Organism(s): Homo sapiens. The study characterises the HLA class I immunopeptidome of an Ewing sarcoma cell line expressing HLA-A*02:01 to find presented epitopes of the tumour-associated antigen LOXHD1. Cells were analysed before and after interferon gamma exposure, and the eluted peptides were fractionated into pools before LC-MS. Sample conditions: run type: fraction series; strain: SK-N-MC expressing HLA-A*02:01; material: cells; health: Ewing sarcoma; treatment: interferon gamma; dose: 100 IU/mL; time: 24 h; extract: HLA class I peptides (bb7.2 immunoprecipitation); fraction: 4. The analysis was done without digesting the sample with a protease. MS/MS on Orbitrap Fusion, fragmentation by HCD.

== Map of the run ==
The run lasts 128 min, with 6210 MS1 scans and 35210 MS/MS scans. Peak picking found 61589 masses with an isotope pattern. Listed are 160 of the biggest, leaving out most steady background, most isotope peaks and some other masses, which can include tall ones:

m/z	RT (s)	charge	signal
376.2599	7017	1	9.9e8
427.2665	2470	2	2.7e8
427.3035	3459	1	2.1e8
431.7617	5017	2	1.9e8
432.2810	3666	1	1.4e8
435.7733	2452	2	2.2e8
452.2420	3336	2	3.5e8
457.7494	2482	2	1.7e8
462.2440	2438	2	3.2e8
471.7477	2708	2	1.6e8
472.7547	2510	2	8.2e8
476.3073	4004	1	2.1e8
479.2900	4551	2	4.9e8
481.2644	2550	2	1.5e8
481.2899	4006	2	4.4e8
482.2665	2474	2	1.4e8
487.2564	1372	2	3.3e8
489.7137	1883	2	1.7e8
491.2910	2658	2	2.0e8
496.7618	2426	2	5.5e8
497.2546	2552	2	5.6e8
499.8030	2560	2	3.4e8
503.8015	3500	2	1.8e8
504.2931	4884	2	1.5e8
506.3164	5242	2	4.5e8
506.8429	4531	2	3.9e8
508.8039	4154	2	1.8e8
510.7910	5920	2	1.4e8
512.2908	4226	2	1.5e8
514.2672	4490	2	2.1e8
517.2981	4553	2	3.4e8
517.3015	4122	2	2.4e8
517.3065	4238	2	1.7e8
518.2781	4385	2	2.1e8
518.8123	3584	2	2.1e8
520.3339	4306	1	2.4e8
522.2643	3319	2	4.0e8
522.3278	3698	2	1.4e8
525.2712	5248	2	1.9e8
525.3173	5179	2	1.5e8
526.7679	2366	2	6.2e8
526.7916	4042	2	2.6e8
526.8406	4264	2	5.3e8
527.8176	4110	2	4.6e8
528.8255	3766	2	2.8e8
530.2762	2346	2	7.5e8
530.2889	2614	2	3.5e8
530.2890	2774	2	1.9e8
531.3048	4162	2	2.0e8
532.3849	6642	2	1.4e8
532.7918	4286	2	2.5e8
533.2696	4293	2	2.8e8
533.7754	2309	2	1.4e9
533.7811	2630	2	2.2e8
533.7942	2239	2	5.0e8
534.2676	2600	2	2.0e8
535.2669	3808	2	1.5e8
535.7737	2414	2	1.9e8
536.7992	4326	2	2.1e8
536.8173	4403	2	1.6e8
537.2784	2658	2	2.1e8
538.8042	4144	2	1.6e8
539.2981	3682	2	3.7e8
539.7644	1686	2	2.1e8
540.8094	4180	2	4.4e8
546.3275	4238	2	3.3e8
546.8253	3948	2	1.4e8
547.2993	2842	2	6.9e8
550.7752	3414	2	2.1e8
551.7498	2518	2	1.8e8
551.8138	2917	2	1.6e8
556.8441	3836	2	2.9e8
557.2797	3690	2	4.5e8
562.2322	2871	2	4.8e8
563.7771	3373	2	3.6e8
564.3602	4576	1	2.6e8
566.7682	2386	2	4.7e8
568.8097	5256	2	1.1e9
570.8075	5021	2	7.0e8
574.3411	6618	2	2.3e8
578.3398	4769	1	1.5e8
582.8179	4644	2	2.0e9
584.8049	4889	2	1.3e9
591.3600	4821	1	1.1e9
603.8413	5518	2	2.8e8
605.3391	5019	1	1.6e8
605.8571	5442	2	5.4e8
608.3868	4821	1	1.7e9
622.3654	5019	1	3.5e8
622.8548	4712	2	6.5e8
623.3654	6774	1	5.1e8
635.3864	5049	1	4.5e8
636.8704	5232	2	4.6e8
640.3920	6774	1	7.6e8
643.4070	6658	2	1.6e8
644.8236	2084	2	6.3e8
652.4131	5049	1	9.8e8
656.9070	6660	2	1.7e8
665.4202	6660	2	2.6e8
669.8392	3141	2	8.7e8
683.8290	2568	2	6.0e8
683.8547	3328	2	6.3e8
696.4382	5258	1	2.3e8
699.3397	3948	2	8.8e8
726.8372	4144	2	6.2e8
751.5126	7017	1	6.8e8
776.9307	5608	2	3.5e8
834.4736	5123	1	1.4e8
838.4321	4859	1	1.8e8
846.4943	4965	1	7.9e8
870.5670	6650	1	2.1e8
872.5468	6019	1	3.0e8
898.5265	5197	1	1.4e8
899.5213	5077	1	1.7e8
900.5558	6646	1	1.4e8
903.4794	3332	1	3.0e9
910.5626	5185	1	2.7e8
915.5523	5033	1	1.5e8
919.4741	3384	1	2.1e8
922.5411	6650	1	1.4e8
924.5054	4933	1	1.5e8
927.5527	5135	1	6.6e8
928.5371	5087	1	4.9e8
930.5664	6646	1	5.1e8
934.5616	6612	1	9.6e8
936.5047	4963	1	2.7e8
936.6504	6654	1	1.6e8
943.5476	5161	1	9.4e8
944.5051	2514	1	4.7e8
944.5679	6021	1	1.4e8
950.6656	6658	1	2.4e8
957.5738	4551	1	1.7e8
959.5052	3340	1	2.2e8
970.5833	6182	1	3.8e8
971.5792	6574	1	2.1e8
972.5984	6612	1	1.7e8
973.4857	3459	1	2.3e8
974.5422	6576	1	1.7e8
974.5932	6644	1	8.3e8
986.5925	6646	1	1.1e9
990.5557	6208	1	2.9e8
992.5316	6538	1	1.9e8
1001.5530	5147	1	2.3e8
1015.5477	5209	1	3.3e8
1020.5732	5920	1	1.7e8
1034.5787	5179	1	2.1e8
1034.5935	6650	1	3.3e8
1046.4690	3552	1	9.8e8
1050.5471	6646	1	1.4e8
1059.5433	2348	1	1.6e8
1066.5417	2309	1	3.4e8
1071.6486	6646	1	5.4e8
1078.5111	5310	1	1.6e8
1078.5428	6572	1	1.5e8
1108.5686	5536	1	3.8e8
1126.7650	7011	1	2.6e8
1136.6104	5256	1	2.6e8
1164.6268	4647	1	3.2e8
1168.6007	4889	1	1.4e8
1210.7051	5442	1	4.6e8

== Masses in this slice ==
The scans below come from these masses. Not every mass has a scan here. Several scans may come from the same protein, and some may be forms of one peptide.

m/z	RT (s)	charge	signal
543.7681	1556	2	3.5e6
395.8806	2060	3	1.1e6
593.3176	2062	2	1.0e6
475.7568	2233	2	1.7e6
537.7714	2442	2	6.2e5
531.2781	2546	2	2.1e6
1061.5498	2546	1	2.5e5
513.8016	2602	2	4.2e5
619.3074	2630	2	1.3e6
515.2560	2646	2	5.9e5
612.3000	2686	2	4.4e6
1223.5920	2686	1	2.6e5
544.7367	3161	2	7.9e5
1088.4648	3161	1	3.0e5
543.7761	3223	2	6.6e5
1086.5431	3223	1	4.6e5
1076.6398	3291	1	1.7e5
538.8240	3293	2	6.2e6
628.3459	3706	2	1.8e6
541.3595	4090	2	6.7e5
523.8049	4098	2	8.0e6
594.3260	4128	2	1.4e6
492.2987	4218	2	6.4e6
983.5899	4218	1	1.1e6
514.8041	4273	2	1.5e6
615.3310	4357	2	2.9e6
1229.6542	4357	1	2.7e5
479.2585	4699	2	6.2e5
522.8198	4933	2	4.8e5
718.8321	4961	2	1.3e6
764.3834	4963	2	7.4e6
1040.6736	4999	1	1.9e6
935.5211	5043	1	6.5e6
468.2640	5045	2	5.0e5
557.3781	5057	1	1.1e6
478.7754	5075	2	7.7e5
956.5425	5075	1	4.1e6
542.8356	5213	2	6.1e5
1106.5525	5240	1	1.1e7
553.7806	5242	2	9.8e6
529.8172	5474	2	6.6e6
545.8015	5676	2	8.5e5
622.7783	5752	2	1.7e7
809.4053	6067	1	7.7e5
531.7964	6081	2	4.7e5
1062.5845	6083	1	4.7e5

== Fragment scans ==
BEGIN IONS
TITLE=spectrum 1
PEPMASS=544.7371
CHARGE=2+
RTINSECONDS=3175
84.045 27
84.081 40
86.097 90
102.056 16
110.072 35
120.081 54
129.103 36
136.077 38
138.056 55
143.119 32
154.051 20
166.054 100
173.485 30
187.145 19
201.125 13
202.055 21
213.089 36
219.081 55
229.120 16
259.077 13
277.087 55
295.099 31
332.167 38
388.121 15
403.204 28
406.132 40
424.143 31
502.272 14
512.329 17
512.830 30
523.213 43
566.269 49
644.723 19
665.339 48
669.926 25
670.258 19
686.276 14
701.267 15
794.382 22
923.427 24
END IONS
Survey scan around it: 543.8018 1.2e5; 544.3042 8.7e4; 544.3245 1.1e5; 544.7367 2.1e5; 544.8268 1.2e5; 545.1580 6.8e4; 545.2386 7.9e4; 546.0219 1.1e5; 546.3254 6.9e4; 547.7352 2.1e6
Sequences that fit:
- SIMSFLDEM[Oxidation] (confident, 99%)
Protein: Centrosomal protein of 131 kDa (CEP131, Q9UPN4)
Labelled peaks:
84.045  imm. E-H2O
86.097  imm. L/I
102.056  imm. E
120.081  imm. F
166.054  y1
201.125  b2
277.087  y2-H2O
295.099  y2
332.167  b3
523.213  y4
566.269  b5
794.382  b7
923.427  b8

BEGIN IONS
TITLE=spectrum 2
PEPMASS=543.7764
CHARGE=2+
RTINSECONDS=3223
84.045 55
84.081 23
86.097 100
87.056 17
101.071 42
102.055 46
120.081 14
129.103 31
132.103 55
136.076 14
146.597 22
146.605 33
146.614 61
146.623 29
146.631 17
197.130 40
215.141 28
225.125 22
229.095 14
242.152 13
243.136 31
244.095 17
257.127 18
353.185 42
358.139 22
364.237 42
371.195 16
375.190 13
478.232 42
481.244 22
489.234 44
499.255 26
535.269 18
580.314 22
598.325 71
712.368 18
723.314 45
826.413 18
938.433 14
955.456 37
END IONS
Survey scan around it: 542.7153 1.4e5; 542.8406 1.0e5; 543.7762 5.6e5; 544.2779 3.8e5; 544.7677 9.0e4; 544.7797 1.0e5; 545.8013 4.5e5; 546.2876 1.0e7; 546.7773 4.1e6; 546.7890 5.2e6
Sequences that fit:
- ELQQVNNEL (confident, 99%)
Protein: Doublecortin domain-containing protein 2 (DCDC2, Q9UHG0)
Labelled peaks:
84.045  imm. E-H2O
86.097  imm. L/I
87.056  imm. N
101.071  imm. Q
102.055  a1
132.103  y1
215.141  a2
225.125  b2-H2O
229.095  internal-NN
242.152  internal-LQ
243.136  b2
244.095  internal-NE
257.127  internal-QQ
353.185  b3-H2O
358.139  internal-NNE
371.195  b3
375.190  y3
481.244  b4-H2O
489.234  y4
499.255  b4
535.269  precursor-NH3(2+)
580.314  b5-H2O
598.325  b5
712.368  b6
826.413  b7
938.433  b8-NH3
955.456  b8

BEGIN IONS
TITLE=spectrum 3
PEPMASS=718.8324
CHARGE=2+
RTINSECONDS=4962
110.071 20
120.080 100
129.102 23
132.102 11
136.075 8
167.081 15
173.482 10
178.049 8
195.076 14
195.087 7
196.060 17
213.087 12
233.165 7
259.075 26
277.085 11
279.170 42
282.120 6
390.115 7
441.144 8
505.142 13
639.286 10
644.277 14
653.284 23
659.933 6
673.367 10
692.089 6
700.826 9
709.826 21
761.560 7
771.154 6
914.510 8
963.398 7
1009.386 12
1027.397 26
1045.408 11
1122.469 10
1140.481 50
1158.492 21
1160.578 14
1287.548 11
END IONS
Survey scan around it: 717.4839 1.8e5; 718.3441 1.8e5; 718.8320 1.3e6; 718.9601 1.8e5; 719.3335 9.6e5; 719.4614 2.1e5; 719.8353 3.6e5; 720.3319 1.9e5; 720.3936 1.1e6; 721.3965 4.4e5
Sequences that fit:
- EM[Oxidation]MDLQHGSLFL (confident, 99%)
Protein: L-lactate dehydrogenase B chain (LDHB, P07195) (or a close relative)
Labelled peaks:
110.071  imm. H
120.080  imm. F
132.102  y1
195.087  internal-HG
213.087  b2-CH4SO
259.075  b2-H2O
277.085  b2
279.170  y2
282.120  internal-HGS
390.115  b3-H2O
505.142  b4-H2O
644.277  b11-H2O(2+)
653.284  b11(2+)
673.367  y6
709.826  precursor-H2O(2+)
914.510  y8
1027.397  b9-H2O
1045.408  b9
1140.481  b10-H2O
1158.492  b10
1160.578  y10
1287.548  b11-H2O

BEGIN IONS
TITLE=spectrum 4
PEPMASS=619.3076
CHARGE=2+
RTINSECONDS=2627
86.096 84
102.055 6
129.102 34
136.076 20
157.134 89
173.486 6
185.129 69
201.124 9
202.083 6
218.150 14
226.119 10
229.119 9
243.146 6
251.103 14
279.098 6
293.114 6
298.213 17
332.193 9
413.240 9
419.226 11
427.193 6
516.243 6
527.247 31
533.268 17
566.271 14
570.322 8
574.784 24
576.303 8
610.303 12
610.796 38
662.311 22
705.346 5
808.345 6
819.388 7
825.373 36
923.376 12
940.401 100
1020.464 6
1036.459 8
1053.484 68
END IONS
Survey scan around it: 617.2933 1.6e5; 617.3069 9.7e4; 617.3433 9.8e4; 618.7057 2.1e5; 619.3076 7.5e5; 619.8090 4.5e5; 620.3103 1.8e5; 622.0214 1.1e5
Sequences that fit:
- ALIDYENSNKA (confident, 99%)
Protein: Sorting nexin-5 (SNX5, Q9Y5X3)
Labelled peaks:
86.096  imm. L/I
102.055  imm. E
136.076  imm. Y
157.134  a2
185.129  b2
201.124  y2-NH3
202.083  internal-NS
218.150  y2
229.119  internal-ID
243.146  internal-NK
251.103  internal-DY-CO
279.098  internal-DY
293.114  internal-YE
298.213  b3
332.193  y3
413.240  b4
419.226  y4
516.243  y5-NH3
527.247  y9(2+)
533.268  y5
566.271  b10-NH3(2+)
574.784  b10(2+)
576.303  b5
610.303  precursor-H2O(2+)
610.796  precursor-NH3(2+)
662.311  y6
705.346  b6
808.345  y7-NH3
819.388  b7
825.373  y7
923.376  y8-NH3
940.401  y8
1020.464  b9
1036.459  y9-NH3
1053.484  y9

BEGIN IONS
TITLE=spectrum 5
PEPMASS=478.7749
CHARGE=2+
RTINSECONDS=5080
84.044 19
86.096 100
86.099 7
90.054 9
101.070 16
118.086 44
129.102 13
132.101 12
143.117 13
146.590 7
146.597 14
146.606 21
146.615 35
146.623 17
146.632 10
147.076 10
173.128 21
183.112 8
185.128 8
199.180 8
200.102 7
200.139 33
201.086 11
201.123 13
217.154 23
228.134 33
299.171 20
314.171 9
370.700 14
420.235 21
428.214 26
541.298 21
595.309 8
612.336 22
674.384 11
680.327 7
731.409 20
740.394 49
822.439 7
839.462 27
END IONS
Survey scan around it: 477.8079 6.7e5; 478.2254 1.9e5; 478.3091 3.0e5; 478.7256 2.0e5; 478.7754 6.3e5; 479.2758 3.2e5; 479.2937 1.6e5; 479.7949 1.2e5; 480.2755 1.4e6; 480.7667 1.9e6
Sequences that fit:
- NLAEIAQVV (confident, 99%)
Protein: 3'-5' exoribonuclease HELZ2 (HELZ2, Q9BYK8)
Labelled peaks:
84.044  imm. E-H2O
86.096  imm. L/I
101.070  imm. Q
118.086  y1
185.128  internal-LA
200.102  internal-AQ
200.139  a2
201.086  internal-AE
217.154  y2
228.134  b2
299.171  b3
314.171  internal-LAE
428.214  b4
541.298  b5
595.309  b6-NH3
612.336  b6
740.394  b7
822.439  b8-NH3
839.462  b8

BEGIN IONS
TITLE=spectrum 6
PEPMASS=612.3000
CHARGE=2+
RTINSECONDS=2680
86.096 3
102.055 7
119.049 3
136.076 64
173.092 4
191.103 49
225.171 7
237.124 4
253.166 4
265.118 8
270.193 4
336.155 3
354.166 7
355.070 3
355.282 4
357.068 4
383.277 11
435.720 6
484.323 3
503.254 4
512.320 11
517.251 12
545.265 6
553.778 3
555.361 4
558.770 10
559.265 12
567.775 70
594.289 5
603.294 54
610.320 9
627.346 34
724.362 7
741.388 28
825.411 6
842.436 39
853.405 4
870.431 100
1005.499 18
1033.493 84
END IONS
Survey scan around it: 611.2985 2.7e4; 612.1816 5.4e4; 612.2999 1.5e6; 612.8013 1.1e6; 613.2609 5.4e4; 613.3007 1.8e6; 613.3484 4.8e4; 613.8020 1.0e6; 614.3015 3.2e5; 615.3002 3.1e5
Sequences that fit:
- RLIEDNEYTA (confident, 99%)
Protein: Tyrosine-protein kinase Yes (YES1, P07947) (or a close relative)
Labelled peaks:
86.096  imm. L/I
102.055  imm. E
136.076  imm. Y
173.092  y2-H2O
191.103  y2
237.124  internal-YT-CO
253.166  b2-NH3
265.118  internal-YT
270.193  b2
336.155  y3-H2O
354.166  y3
355.282  a3
383.277  b3
435.720  b7(2+)
484.323  a4
512.320  b4
517.251  b8(2+)
558.770  b9-H2O(2+)
559.265  b9-NH3(2+)
567.775  b9(2+)
603.294  precursor-H2O(2+)
610.320  b5-NH3
627.346  b5
724.362  b6-NH3
741.388  b6
842.436  a7
853.405  b7-NH3
870.431  b7
1005.499  a8
1033.493  b8

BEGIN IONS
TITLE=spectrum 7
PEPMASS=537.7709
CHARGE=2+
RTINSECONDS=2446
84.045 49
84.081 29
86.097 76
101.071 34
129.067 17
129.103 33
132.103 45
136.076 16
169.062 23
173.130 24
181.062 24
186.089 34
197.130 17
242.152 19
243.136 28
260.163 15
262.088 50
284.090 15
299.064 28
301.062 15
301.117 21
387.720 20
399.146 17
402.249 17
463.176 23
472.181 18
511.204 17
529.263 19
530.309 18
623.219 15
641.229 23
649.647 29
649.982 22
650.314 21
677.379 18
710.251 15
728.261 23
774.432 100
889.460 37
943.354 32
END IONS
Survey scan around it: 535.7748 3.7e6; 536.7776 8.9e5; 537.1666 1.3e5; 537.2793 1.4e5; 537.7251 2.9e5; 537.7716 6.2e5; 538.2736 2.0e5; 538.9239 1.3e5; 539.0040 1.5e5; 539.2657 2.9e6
Sequences that fit:
- GQDPFQRQV (confident, 99%)
Protein: Ubiquitin carboxyl-terminal hydrolase 38 (USP38, Q8NB14)
Labelled peaks:
84.045  imm. Q-NH3
101.071  imm. Q
169.062  b2-NH3
186.089  b2
284.090  b3-NH3
301.117  b3
387.720  y6(2+)
402.249  y3
529.263  precursor-NH3(2+)
530.309  y4
677.379  y5
774.432  y6
889.460  y7

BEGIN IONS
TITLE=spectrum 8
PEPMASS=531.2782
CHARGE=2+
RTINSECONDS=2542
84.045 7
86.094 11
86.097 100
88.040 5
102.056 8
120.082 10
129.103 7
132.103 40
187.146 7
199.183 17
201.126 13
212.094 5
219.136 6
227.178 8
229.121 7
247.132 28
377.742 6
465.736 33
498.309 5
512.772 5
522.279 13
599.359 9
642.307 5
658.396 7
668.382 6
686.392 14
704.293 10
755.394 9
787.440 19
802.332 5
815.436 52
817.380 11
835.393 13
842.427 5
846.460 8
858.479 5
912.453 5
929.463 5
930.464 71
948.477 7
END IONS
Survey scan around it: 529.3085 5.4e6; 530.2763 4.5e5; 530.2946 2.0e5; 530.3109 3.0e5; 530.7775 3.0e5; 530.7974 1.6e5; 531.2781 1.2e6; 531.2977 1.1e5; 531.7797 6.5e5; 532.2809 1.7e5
Sequences that fit:
- ILRDTSEDL (confident, 99%)
Protein: Tektin-4 (TEKT4, Q8WW24)
Labelled peaks:
84.045  imm. E-H2O
86.097  imm. L/I
88.040  imm. D
102.056  imm. E
132.103  y1
199.183  a2
227.178  b2
229.121  y2-H2O
247.132  y2
465.736  b8(2+)
498.309  b4
522.279  precursor-H2O(2+)
599.359  b5
658.396  a6
668.382  b6-H2O
686.392  b6
787.440  a7
815.436  b7
817.380  y7-H2O
835.393  y7
912.453  b8-H2O
930.464  b8
948.477  y8

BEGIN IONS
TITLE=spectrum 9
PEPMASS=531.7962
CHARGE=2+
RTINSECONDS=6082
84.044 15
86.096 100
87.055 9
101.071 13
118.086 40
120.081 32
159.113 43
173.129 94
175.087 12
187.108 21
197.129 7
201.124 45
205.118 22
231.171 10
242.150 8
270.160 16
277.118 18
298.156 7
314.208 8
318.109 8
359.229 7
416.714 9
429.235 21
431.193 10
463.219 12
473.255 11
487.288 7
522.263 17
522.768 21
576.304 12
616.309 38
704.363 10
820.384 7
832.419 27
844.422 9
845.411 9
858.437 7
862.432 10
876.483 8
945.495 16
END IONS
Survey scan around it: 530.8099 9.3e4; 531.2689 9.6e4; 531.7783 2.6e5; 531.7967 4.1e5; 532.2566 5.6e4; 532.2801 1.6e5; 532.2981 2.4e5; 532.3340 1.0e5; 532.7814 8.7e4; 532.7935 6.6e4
Sequences that fit:
- SVFELQQLV (confident, 99%)
Protein: RUS family member 1 (RUSF1, Q96GQ5)
Labelled peaks:
84.044  imm. E-H2O
86.096  imm. L/I
101.071  imm. Q
118.086  y1
120.081  imm. F
159.113  a2
187.108  b2
231.171  y2
242.150  internal-LQ
277.118  internal-FE
359.229  y3
463.219  b4
487.288  y4
576.304  b5
704.363  b6
832.419  b7
876.483  y7

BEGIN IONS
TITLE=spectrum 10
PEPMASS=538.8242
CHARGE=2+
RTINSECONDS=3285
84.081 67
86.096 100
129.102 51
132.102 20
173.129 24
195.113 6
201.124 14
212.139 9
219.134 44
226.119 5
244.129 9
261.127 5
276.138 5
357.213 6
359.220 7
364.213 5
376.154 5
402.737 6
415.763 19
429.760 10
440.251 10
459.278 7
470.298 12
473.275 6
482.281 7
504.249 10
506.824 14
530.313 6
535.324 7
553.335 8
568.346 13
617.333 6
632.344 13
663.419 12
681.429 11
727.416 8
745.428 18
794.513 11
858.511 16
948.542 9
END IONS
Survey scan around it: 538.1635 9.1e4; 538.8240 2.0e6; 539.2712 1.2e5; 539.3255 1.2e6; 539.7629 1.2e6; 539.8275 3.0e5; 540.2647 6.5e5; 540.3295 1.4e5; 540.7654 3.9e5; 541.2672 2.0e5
Sequences that fit:
- KM[Oxidation]LDKIISI (confident, 99%)
Protein: Transmembrane protein 245 (TMEM245, Q9H330)
Labelled peaks:
84.081  imm. K-NH3
86.096  imm. L/I
132.102  y1
201.124  y2-H2O
212.139  b2-CH4SO
219.134  y2
244.129  internal-DK
261.127  internal-M[Oxidation]L
276.138  b2
357.213  internal-LDK
364.213  b6-H2O(2+)
376.154  internal-M[Oxidation]LD
429.760  b7(2+)
440.251  b4-CH4SO
470.298  internal-LDKI
473.275  b8(2+)
504.249  b4
506.824  precursor-CH4SO(2+)
530.313  precursor-NH3(2+)
568.346  b5-CH4SO
632.344  b5
681.429  b6-CH4SO
727.416  b6-H2O
745.428  b6
794.513  b7-CH4SO
858.511  b7
948.542  y8

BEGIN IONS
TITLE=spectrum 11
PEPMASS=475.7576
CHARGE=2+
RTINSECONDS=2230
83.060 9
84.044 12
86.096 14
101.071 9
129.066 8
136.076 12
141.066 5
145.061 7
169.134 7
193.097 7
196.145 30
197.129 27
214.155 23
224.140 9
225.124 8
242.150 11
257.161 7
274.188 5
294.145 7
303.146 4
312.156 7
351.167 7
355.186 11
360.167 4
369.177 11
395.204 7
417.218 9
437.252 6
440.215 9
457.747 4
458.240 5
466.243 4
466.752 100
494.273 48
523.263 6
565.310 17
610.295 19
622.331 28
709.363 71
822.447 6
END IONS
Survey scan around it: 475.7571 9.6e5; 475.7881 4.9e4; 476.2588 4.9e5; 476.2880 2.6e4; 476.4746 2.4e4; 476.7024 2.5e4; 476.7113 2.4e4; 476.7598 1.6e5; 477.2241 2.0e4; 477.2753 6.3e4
Sequences that fit:
- QLSGAGYRV (confident, 99%)
Protein: EP300-interacting inhibitor of differentiation 1 (EID1, Q9Y6B2)
Labelled peaks:
84.044  imm. Q-NH3
86.096  imm. L/I
101.071  a1
129.066  internal-GA
136.076  imm. Y
145.061  internal-SG
214.155  a2
224.140  b2-H2O
225.124  b2-NH3
242.150  b2
257.161  y2-NH3
274.188  y2
312.156  b3-NH3
355.186  y7(2+)
369.177  b4-NH3
417.218  b8(2+)
437.252  y3
440.215  b5-NH3
466.752  precursor-H2O(2+)
494.273  y4
565.310  y5
622.331  y6
709.363  y7
822.447  y8

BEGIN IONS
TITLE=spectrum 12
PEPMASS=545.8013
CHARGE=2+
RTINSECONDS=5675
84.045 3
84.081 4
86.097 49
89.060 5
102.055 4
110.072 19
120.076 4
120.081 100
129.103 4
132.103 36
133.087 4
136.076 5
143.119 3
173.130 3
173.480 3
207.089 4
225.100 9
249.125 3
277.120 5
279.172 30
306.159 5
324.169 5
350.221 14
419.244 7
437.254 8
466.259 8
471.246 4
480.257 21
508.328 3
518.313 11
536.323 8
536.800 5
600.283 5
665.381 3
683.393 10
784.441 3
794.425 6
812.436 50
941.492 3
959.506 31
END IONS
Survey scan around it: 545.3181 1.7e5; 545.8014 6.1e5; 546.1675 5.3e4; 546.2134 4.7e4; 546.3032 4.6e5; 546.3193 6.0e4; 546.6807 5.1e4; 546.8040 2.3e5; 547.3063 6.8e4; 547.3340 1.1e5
Sequences that fit:
- IVHSVFEFL (confident, 99%)
Protein: Putative lipid scramblase CLPTM1 (CLPTM1, O96005)
Labelled peaks:
84.045  imm. E-H2O
86.097  imm. L/I
102.055  imm. E
110.072  imm. H
120.081  imm. F
132.103  y1
207.089  internal-HS-H2O
225.100  internal-HS
249.125  internal-FE-CO
277.120  internal-FE
279.172  y2
306.159  internal-VHS-H2O
324.169  internal-VHS
350.221  b3
419.244  b4-H2O
437.254  b4
480.257  b8(2+)
508.328  a5
518.313  b5-H2O
536.323  b5
536.800  precursor-H2O(2+)
665.381  b6-H2O
683.393  b6
784.441  a7
794.425  b7-H2O
812.436  b7
941.492  b8-H2O
959.506  b8

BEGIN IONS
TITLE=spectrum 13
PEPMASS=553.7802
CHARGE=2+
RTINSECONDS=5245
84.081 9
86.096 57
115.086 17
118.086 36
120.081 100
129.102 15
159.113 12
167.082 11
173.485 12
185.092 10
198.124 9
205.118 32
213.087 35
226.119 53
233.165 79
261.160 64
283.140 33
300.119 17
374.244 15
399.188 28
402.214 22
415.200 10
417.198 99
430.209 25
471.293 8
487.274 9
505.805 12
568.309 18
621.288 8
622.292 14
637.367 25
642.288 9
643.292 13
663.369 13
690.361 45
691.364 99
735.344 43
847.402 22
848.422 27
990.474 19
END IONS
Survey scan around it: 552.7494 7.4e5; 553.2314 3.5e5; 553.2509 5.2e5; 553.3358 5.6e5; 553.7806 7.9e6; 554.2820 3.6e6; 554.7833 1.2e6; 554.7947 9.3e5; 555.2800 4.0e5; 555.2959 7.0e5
Sequences that fit:
- FLPQGFPDSV (confident, 99%)
Protein: RUS family member 1 (RUSF1, Q96GQ5)
Labelled peaks:
86.096  imm. L/I
118.086  y1
120.081  imm. F
185.092  internal-PD-CO
198.124  internal-PQ-CO
205.118  y2
213.087  internal-PD
226.119  internal-PQ
233.165  a2
261.160  b2
283.140  internal-PQG
300.119  internal-PDS
399.188  y4-H2O
417.198  y4
430.209  internal-PQGF
621.288  y6
642.288  internal-PQGFPD
690.361  b6

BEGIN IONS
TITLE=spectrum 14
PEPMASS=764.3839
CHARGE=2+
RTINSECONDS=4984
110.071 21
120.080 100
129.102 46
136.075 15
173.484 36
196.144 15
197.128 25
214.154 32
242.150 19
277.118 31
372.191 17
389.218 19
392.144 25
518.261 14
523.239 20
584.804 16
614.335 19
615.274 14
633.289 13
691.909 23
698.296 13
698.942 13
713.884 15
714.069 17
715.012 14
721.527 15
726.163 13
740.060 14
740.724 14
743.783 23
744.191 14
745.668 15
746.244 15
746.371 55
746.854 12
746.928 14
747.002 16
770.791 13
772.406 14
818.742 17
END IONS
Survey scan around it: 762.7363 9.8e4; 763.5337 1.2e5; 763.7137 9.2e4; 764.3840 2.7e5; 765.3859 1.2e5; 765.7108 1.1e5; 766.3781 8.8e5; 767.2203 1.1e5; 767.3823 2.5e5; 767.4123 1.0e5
Sequences that fit: not identified

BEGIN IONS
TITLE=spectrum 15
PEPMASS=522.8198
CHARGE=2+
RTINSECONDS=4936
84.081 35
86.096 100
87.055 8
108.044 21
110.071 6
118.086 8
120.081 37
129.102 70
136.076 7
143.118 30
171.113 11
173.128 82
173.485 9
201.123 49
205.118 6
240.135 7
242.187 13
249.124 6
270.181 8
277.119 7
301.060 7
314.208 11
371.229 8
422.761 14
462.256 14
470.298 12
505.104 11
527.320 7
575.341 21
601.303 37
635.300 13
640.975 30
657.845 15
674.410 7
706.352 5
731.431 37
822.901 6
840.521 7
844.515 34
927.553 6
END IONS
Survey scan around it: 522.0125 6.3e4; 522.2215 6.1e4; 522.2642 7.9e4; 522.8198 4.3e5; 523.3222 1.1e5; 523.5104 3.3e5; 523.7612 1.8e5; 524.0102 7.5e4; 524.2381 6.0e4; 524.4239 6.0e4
Sequences that fit:
- SLLGVLKESV (confident, 99%)
Protein: Protein DOP1B (DOP1B, Q9Y3R5)
Labelled peaks:
84.081  imm. K-NH3
86.096  imm. L/I
118.086  y1
143.118  internal-LG-CO
171.113  internal-LG
173.128  a2
201.123  b2
205.118  y2
242.187  internal-LK
270.181  internal-LGV
314.208  b3
371.229  b4
422.761  y8(2+)
462.256  y4
470.298  b5
575.341  y5
674.410  y6
731.431  y7
840.521  b8
844.515  y8
927.553  b9

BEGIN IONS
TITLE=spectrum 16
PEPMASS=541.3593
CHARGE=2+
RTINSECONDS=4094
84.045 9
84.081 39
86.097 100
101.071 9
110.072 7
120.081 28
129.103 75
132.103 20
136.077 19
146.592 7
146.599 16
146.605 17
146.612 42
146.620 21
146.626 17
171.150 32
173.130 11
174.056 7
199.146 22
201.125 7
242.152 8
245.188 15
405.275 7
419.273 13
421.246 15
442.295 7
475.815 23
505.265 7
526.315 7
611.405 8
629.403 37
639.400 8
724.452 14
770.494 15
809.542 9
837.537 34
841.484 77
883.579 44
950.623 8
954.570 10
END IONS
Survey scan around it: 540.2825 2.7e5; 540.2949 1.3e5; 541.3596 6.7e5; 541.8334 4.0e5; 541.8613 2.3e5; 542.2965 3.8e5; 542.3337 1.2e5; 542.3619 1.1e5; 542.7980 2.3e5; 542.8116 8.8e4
Sequences that fit:
- VVLQRQILL (probable, 85%)
- something unlisted (unlikely, 15%)
Protein: 3'-5' exoribonuclease HELZ2 (HELZ2, Q9BYK8)
Labelled peaks:
84.045  imm. Q-NH3
86.097  imm. L/I
101.071  imm. Q
132.103  y1
171.150  a2
199.146  b2
242.152  internal-LQ
245.188  y2
419.273  b7(2+)
442.295  y7(2+)
475.815  b8(2+)
526.315  internal-LQRQ
724.452  b6
770.494  y6
809.542  a7
837.537  b7
883.579  y7
950.623  b8

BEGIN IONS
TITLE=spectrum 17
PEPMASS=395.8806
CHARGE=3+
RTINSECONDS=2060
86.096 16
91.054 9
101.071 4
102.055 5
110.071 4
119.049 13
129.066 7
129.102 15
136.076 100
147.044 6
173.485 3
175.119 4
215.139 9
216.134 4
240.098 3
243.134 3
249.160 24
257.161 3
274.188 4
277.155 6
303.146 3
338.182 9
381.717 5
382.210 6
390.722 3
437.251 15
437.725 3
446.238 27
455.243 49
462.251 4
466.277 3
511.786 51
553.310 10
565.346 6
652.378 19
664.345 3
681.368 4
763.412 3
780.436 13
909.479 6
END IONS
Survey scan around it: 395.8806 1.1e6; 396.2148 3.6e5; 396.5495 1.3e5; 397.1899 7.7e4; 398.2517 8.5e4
Sequences that fit:
- YLEQSKYRV (confident, 99%)
Protein: DCN1-like protein 5 (DCUN1D5, Q9BTE7)
Labelled peaks:
86.096  imm. L/I
101.071  imm. Q
102.055  imm. E
136.076  imm. Y
215.139  internal-LE-CO
216.134  internal-SK
243.134  internal-LE
249.160  a2
257.161  y2-NH3
274.188  y2
277.155  b2
381.717  y6-H2O(2+)
382.210  y6-NH3(2+)
390.722  y6(2+)
437.251  y3
446.238  y7-H2O(2+)
455.243  y7(2+)
511.786  y8(2+)
565.346  y4
652.378  y5
763.412  y6-NH3
780.436  y6
909.479  y7

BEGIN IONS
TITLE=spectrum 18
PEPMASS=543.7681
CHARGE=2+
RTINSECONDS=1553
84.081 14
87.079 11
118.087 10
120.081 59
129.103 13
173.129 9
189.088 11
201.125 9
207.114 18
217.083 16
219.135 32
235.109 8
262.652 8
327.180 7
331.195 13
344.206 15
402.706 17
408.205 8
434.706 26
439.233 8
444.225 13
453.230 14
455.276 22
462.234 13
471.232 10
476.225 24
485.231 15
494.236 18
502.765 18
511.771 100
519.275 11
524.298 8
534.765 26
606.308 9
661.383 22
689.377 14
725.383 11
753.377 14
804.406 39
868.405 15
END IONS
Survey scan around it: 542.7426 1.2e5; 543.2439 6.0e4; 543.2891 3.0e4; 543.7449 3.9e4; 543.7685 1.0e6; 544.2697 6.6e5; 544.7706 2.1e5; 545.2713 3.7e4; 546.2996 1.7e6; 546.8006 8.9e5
Sequences that fit:
- RM[Oxidation]SKSFDTV (confident, 99%)
Protein: rRNA N(6)-adenosine-methyltransferase METTL5 (METTL5, Q9NRN9)
Labelled peaks:
84.081  imm. K-NH3
118.087  y1
120.081  imm. F
201.125  y2-H2O
219.135  y2
327.180  b3-CH4SO
434.706  b7(2+)
455.276  b4-CH4SO
476.225  b8-H2O(2+)
485.231  b8(2+)
511.771  precursor-CH4SO(2+)
519.275  b4
534.765  precursor-H2O(2+)
606.308  b5
689.377  b6-CH4SO
725.383  a6
753.377  b6
804.406  b7-CH4SO
868.405  b7

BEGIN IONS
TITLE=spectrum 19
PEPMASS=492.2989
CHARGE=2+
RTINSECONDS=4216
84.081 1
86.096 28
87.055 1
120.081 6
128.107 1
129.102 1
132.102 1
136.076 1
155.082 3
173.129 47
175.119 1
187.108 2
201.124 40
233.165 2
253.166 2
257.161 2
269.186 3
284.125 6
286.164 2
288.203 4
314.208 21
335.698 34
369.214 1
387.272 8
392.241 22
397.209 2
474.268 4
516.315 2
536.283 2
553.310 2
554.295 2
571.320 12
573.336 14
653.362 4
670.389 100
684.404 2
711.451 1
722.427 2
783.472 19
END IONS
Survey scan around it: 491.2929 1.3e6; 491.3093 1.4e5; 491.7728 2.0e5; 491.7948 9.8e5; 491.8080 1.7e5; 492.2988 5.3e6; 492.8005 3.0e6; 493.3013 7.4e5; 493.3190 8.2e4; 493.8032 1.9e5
Sequences that fit:
- SILPGELRV (probable, 85%)
- SLLPGIRDL (unlikely, 15%)
Protein: Zinc finger protein 445 (ZNF445, P59923)
Labelled peaks for the leading candidate:
86.096  imm. L/I
155.082  internal-PG
173.129  a2
201.124  b2
257.161  y2-NH3
284.125  internal-PGE
314.208  b3
335.698  y6(2+)
387.272  y3
392.241  y7(2+)
397.209  internal-LPGE
516.315  y4
553.310  internal-PGELR
573.336  y5
653.362  y6-NH3
670.389  y6
783.472  y7

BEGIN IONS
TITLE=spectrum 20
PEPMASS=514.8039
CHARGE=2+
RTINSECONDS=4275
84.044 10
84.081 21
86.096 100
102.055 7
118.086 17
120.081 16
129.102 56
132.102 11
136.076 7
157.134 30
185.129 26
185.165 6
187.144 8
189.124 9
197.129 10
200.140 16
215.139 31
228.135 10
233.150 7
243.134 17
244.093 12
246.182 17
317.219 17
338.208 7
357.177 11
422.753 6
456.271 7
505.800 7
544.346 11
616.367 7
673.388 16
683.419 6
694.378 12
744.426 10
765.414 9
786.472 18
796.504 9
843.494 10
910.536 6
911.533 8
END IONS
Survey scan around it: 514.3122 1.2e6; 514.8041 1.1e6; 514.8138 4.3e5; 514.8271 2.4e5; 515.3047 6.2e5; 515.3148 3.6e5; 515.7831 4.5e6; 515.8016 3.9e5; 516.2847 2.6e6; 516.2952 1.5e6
Sequences that fit:
- ELLENLAKV (likely, 80%)
- ELIEQVAKV (unlikely, 15%)
Protein: Golgi to ER traffic protein 4 homolog (GET4, Q7L5D6), if the peptide is right
Labelled peaks for the leading candidate:
84.044  imm. E-H2O
84.081  imm. K-NH3
86.096  imm. L/I
102.055  a1
118.086  y1
200.140  internal-AK
215.139  a2
228.135  internal-NL
243.134  b2
244.093  internal-EN
246.182  y2
317.219  y3
338.208  b3-H2O
357.177  internal-LEN
505.800  precursor-H2O(2+)
544.346  y5
673.388  y6
694.378  b6-H2O
765.414  b7-H2O
786.472  y7
Probable co-eluting peptide: ALVQDLAKAV (2+, m/z 514.31): b2 185.129, y2 189.124, y6 616.367, y7 744.426, y8 843.494, b9 910.536

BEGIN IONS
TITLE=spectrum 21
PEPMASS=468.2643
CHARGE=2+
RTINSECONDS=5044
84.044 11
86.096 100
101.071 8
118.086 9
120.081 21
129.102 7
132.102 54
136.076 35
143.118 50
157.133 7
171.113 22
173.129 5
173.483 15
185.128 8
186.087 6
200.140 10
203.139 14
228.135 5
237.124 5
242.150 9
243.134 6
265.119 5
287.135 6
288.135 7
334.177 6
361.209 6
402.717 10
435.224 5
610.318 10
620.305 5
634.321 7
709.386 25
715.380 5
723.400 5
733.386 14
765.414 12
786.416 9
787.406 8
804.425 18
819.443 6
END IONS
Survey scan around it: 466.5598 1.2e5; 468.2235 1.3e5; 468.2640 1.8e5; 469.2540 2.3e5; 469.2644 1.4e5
Sequences that fit:
- GLYTGQLAL (confident, 99%)
Protein: Translocator protein (TSPO, P30536)
Labelled peaks:
84.044  imm. Q-NH3
86.096  imm. L/I
101.071  imm. Q
132.102  y1
136.076  imm. Y
143.118  a2
171.113  b2
185.128  y2-H2O
186.087  internal-GQ
203.139  y2
237.124  internal-YT-CO
242.150  internal-QL
265.119  internal-YT
287.135  internal-TGQ
334.177  b3
435.224  b4
620.305  b6
715.380  b7-H2O
733.386  b7
765.414  y7
786.416  b8-H2O
787.406  b8-NH3
804.425  b8

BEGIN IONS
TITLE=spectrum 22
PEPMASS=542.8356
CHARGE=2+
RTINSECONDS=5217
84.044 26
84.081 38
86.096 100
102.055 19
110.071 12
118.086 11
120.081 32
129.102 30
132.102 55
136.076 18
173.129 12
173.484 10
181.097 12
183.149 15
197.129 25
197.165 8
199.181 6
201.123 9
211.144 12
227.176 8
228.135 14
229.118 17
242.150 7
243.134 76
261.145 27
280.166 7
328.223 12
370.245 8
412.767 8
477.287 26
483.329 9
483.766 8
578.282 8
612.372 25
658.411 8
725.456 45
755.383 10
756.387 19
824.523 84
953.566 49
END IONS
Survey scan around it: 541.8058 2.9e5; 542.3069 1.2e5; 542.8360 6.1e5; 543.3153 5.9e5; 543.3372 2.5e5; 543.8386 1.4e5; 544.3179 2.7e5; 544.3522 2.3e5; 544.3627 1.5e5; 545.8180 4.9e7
Sequences that fit:
- KQLLELVEL (confident, 98%)
Protein: 3'-5' exoribonuclease HELZ2 (HELZ2, Q9BYK8)
Labelled peaks:
84.044  imm. E-H2O
84.081  imm. K-NH3
86.096  imm. L/I
102.055  imm. E
132.102  y1
199.181  internal-LL-CO
201.123  internal-VE-CO
227.176  internal-LL
229.118  internal-VE
242.150  internal-QL
243.134  y2-H2O
261.145  y2
370.245  b3
412.767  b7(2+)
477.287  b8(2+)
483.329  b4
612.372  b5
725.456  b6
824.523  b7
953.566  b8

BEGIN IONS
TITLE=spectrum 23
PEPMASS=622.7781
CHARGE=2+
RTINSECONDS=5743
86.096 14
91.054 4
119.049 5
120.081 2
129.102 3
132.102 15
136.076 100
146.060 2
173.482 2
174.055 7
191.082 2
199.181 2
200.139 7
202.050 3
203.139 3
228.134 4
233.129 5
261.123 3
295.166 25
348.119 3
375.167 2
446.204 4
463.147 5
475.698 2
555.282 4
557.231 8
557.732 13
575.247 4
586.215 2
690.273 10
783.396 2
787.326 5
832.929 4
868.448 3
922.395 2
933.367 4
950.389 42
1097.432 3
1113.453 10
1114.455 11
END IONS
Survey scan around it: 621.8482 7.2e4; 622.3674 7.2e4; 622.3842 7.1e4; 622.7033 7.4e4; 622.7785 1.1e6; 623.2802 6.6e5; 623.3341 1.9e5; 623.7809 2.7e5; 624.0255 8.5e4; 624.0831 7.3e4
Sequences that fit: no confident match

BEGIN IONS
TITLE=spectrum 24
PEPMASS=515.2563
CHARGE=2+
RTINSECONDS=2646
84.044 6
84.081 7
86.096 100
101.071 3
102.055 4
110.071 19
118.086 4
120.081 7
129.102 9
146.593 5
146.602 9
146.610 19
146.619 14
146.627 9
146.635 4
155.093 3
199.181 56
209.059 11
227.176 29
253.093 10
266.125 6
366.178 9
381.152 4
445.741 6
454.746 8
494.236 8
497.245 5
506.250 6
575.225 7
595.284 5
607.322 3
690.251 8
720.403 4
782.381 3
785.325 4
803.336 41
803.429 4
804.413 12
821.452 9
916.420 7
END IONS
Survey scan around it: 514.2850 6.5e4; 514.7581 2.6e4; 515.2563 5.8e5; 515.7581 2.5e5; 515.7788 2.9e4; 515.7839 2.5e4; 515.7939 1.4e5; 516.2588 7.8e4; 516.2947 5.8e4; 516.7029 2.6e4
Sequences that fit:
- LLIDHQTSC (confident, 99%)
Protein: TRAF-type zinc finger domain-containing protein 1 (TRAFD1, O14545)
Labelled peaks:
84.044  imm. Q-NH3
86.096  imm. L/I
101.071  imm. Q
110.071  imm. H
199.181  a2
209.059  y2
227.176  b2
253.093  internal-DH
266.125  internal-HQ
366.178  internal-IDH
381.152  internal-DHQ
445.741  b8-H2O(2+)
454.746  b8(2+)
494.236  internal-IDHQ
506.250  precursor-H2O(2+)
575.225  y5
690.251  y6
720.403  b6
785.325  y7-H2O
803.336  y7
821.452  b7
916.420  y8

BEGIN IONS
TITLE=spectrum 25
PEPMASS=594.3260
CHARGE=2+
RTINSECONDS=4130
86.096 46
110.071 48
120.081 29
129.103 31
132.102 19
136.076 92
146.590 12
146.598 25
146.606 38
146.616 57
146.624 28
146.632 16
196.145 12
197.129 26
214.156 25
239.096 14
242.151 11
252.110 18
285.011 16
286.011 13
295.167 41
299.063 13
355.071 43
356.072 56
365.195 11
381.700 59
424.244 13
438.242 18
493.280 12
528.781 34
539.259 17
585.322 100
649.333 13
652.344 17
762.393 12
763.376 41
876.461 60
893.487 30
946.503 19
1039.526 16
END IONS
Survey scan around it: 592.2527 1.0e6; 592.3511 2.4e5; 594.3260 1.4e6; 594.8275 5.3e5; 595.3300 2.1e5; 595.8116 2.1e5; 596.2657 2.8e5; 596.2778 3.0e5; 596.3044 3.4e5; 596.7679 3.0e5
Sequences that fit:
- QLSSLHNIYL (likely, 75%)
- something unlisted (unlikely, 25%)
Protein: Origin recognition complex subunit 2 (ORC2, Q13416), if the peptide is right
Labelled peaks:
86.096  imm. L/I
110.071  imm. H
132.102  y1
136.076  imm. Y
214.156  a2
242.151  b2
252.110  internal-HN
295.167  y2
365.195  internal-LHN
381.700  b7-H2O(2+)
438.242  b8-H2O(2+)
528.781  b9(2+)
585.322  precursor-H2O(2+)
649.333  b6-NH3
762.393  b7-H2O
763.376  b7-NH3
876.461  b8-NH3
893.487  b8
946.503  y8
1039.526  b9-NH3

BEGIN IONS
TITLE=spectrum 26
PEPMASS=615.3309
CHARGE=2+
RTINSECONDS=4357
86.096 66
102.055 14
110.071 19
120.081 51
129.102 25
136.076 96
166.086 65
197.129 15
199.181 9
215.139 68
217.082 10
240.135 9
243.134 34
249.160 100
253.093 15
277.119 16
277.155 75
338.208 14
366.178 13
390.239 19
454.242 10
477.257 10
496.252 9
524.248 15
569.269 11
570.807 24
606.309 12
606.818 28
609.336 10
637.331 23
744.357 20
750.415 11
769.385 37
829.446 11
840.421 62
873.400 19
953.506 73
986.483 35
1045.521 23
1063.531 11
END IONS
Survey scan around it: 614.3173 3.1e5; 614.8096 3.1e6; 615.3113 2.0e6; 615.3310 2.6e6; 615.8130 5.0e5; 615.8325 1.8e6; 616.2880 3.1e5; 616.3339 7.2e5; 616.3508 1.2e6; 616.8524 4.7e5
Sequences that fit:
- YLIASIDHLNA (confident, 99%)
Protein: Origin recognition complex subunit 2 (ORC2, Q13416)
Labelled peaks:
86.096  imm. L/I
110.071  imm. H
136.076  imm. Y
249.160  a2
253.093  internal-DH
277.155  b2
366.178  internal-IDH
390.239  b3
454.242  y4
477.257  y9(2+)
569.269  y5
570.807  b10(2+)
606.818  precursor-NH3(2+)
769.385  y7
840.421  y8
953.506  y9

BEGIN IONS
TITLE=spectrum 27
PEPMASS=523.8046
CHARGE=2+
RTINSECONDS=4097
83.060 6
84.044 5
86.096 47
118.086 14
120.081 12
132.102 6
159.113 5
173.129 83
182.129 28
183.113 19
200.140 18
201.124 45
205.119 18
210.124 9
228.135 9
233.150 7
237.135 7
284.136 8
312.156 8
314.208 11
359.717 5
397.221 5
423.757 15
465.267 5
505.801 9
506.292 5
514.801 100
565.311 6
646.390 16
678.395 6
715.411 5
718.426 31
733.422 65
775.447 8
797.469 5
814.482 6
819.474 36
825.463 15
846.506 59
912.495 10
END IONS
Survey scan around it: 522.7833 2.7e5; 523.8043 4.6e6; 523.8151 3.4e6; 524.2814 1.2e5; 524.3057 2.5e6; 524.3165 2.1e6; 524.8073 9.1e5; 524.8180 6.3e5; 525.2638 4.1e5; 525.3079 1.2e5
Sequences that fit:
- QVTPRLFSV (confident, 99%)
Protein: 3'-5' exoribonuclease HELZ2 (HELZ2, Q9BYK8)
Labelled peaks:
84.044  imm. Q-NH3
86.096  imm. L/I
118.086  y1
120.081  imm. F
200.140  a2
205.119  y2
210.124  b2-H2O
228.135  b2
312.156  b3-NH3
359.717  y6(2+)
465.267  y4
514.801  precursor-H2O(2+)
565.311  b5-NH3
678.395  b6-NH3
718.426  y6
819.474  y7
825.463  b7-NH3
912.495  b8-NH3
Probable co-eluting peptide: SLLSGRISTL (2+, m/z 523.82): y1 132.102, b2 201.124, y2 233.150, b3 314.208, y6 646.390, y7 733.422, b8 814.482, y8 846.506

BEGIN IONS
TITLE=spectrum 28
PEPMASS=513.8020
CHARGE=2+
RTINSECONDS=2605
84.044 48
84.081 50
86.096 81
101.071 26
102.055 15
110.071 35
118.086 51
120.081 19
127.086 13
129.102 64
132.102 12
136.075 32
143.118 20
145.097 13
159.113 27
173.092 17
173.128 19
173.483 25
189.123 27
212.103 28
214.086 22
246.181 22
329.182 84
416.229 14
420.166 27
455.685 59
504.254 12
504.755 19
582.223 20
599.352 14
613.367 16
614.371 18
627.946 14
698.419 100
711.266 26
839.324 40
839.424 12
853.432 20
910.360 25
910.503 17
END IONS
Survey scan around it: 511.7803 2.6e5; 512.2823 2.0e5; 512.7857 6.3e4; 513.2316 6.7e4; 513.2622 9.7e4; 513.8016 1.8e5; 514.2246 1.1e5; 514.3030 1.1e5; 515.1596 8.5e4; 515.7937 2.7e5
Sequences that fit:
- KLQTQVPNV (probable, 90%)
Protein: Protein DOP1B (DOP1B, Q9Y3R5)
Labelled peaks:
84.044  imm. Q-NH3
84.081  imm. K-NH3
86.096  imm. L/I
101.071  imm. Q
118.086  y1
329.182  y3
599.352  b5
698.419  b6

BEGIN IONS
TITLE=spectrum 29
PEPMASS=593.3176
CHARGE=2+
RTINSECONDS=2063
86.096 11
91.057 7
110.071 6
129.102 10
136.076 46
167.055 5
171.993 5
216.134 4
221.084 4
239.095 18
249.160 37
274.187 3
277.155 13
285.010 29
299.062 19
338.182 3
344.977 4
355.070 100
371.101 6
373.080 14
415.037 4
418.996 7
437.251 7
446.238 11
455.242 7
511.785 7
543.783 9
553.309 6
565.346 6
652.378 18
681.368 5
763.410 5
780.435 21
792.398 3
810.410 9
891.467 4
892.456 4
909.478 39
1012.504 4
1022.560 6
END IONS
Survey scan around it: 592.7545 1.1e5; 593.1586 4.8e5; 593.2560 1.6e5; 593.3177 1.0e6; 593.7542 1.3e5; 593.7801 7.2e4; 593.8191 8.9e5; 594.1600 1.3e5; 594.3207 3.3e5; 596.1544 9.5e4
The same neutral mass as scan 17, at another charge and at about the same time. Recurring here: that scan's y2, y3, y4, y5, y6, y7, y7(2+) and y8(2+).
Sequences that fit:
- YLEQSKYRV (confident, 99%)
Protein: DCN1-like protein 5 (DCUN1D5, Q9BTE7)
Labelled peaks:
86.096  imm. L/I
136.076  imm. Y
216.134  internal-SK
249.160  a2
274.187  y2
277.155  b2
437.251  y3
446.238  y7-H2O(2+)
455.242  y7(2+)
511.785  y8(2+)
565.346  y4
652.378  y5
763.410  y6-NH3
780.435  y6
891.467  y7-H2O
892.456  y7-NH3
909.478  y7
1022.560  y8

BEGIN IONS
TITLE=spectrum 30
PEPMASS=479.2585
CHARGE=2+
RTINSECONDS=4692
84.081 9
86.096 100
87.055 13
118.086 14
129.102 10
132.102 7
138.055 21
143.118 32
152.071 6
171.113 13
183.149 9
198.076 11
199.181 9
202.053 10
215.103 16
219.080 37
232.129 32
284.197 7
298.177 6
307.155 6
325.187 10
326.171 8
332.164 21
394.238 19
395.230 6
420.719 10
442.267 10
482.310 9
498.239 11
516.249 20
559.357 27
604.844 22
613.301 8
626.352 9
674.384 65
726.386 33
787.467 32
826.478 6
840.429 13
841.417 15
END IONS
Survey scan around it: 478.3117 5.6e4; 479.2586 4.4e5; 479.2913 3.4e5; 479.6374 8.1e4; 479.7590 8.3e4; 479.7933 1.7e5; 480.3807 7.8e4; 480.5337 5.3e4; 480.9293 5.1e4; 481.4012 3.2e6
Sequences that fit:
- AM[Oxidation]LPSPLNV (confident, 99%)
Protein: Protein-glucosylgalactosylhydroxylysine glucosidase (PGGHG, Q32M88)
Labelled peaks:
86.096  imm. L/I
87.055  imm. N
118.086  y1
215.103  y2-NH3
219.080  b2
232.129  y2
298.177  internal-LPS
325.187  internal-PLN
332.164  b3
395.230  internal-LPSP
442.267  y4
498.239  b5-H2O
516.249  b5
613.301  b6
626.352  y6
726.386  b7
840.429  b8
Probable co-eluting peptide: GLIDGRLTI (2+, m/z 479.29): y1 132.102, b2 171.113, b3 284.197, y5 559.357, y6 674.384, y7 787.467, b8 826.478

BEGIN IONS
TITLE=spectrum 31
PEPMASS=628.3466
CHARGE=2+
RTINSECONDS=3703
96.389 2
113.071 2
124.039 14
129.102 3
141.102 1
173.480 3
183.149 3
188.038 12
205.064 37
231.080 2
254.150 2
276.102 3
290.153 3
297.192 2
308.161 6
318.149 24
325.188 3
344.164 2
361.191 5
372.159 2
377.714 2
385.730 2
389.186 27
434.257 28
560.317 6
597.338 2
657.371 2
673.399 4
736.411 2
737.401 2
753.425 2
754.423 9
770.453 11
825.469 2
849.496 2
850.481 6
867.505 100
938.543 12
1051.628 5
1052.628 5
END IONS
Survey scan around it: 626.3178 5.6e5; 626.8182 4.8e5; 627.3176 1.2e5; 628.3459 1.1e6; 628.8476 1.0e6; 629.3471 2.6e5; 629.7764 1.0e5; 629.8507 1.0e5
Sequences that fit:
- GM[Oxidation]LAPPLGNTRL (confident, 99%)
Protein: Serine/threonine-protein phosphatase 6 regulatory subunit 1 (PPP6R1, Q9UPN7)
Labelled peaks:
205.064  b2
254.150  b3-CH4SO
290.153  a3
318.149  b3
325.188  b4-CH4SO
361.191  a4
385.730  y7(2+)
389.186  b4
434.257  y8(2+)
560.317  y5
673.399  y6
753.425  y7-NH3
770.453  y7
849.496  y8-H2O
850.481  y8-NH3
867.505  y8
938.543  y9
1051.628  y10
1052.628  y10 M+1

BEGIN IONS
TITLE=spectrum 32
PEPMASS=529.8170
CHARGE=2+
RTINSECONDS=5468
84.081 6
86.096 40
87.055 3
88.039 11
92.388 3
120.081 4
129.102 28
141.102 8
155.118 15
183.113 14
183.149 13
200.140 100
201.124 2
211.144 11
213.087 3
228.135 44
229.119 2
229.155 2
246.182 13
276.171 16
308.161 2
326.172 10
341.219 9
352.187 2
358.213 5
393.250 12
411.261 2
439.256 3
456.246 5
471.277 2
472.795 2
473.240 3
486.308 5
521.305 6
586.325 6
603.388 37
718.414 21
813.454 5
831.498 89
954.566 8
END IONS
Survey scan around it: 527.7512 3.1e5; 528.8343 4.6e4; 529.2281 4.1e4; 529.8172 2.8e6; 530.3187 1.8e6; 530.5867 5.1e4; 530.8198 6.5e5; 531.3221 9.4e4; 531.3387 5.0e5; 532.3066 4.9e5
Sequences that fit:
- INLDPFLKV (possible, 55%)
- INLPDFLKV (unlikely, 20%)
- something unlisted (unlikely, 25%)
Labelled peaks for the leading candidate:
84.081  imm. K-NH3
86.096  imm. L/I
87.055  imm. N
88.039  imm. D
120.081  imm. F
200.140  a2
201.124  internal-LD-CO
213.087  internal-DP
228.135  b2
229.119  internal-LD
229.155  y2-NH3
246.182  y2
326.172  internal-LDP
341.219  b3
358.213  internal-PFL
456.246  b4
471.277  b8(2+)
473.240  internal-LDPF
486.308  internal-PFLK
521.305  precursor-NH3(2+)
603.388  y5
718.414  y6
813.454  b7
831.498  y7

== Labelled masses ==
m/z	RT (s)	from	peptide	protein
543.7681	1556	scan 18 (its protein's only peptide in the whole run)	RM[Oxidation]SKSFDTV	METTL5 (rests on one peptide)
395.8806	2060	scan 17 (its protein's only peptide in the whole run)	YLEQSKYRV	DCUN1D5 (rests on one peptide)
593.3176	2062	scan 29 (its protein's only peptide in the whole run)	YLEQSKYRV	DCUN1D5 (rests on one peptide)
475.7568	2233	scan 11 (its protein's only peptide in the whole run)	QLSGAGYRV	EID1 (rests on one peptide)
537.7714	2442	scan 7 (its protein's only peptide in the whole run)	GQDPFQRQV	USP38 (rests on one peptide)
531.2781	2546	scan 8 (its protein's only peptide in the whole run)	ILRDTSEDL	TEKT4 (rests on one peptide)
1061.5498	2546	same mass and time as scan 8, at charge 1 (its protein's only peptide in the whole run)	ILRDTSEDL	TEKT4 (rests on one peptide)
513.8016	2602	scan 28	KLQTQVPNV	DOP1B
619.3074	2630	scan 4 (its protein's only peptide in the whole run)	ALIDYENSNKA	SNX5 (rests on one peptide)
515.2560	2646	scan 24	LLIDHQTSC	TRAFD1
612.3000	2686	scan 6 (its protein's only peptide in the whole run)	RLIEDNEYTA	YES1 (or a close relative) (rests on one peptide)
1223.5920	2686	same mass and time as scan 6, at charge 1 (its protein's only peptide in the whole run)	RLIEDNEYTA	YES1 (or a close relative) (rests on one peptide)
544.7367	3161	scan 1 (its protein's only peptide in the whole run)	SIMSFLDEM[Oxidation]	CEP131 (rests on one peptide)
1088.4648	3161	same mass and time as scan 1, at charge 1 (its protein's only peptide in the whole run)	SIMSFLDEM[Oxidation]	CEP131 (rests on one peptide)
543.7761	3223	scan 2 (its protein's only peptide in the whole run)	ELQQVNNEL	DCDC2 (rests on one peptide)
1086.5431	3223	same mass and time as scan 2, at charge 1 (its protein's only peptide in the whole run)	ELQQVNNEL	DCDC2 (rests on one peptide)
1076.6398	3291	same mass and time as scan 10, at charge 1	KM[Oxidation]LDKIISI	TMEM245
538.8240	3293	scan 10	KM[Oxidation]LDKIISI	TMEM245
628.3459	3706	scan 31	GM[Oxidation]LAPPLGNTRL	PPP6R1
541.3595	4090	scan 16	VVLQRQILL	HELZ2
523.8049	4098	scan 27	QVTPRLFSV	HELZ2
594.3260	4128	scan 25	QLSSLHNIYL (uncertain)	ORC2, if the peptide is right
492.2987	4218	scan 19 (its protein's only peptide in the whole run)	SILPGELRV	ZNF445 (rests on one peptide)
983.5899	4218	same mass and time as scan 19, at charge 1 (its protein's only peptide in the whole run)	SILPGELRV	ZNF445 (rests on one peptide)
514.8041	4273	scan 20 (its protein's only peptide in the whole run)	ELLENLAKV (uncertain)	GET4, if the peptide is right (rests on one peptide)
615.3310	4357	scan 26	YLIASIDHLNA	ORC2
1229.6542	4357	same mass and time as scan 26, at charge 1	YLIASIDHLNA	ORC2
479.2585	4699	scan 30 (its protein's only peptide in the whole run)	AM[Oxidation]LPSPLNV	PGGHG (rests on one peptide)
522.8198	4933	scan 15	SLLGVLKESV	DOP1B
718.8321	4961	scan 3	EM[Oxidation]MDLQHGSLFL	LDHB (or a close relative)
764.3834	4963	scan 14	unknown	-
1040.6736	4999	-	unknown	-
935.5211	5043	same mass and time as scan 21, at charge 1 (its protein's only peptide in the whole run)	GLYTGQLAL	TSPO (rests on one peptide)
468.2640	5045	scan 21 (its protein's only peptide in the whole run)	GLYTGQLAL	TSPO (rests on one peptide)
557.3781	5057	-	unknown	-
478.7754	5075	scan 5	NLAEIAQVV	HELZ2
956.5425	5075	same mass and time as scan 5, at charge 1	NLAEIAQVV	HELZ2
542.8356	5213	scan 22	KQLLELVEL	HELZ2
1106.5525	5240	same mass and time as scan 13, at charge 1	FLPQGFPDSV	RUSF1
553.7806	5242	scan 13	FLPQGFPDSV	RUSF1
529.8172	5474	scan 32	INLDPFLKV (uncertain)	-
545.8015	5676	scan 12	IVHSVFEFL	CLPTM1
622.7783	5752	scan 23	unknown	-
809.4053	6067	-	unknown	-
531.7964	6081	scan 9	SVFELQQLV	RUSF1
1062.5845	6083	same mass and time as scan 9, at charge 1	SVFELQQLV	RUSF1

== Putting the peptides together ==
- Scans 5, 16, 22 and 27: 4 peptides of 3'-5' exoribonuclease HELZ2 (HELZ2, Q9BYK8). These scans cover residues 945-953, 1047-1055, 1928-1936 and 2076-2084 of its 2896 residues.
- Scans 9 and 13: 2 peptides of RUS family member 1 (RUSF1, Q96GQ5). These scans cover residues 77-86 and 339-347 of its 468 residues.
- Scans 15 and 28: 2 peptides of Protein DOP1B (DOP1B, Q9Y3R5). These scans cover residues 1297-1305 and 1784-1793 of its 2298 residues.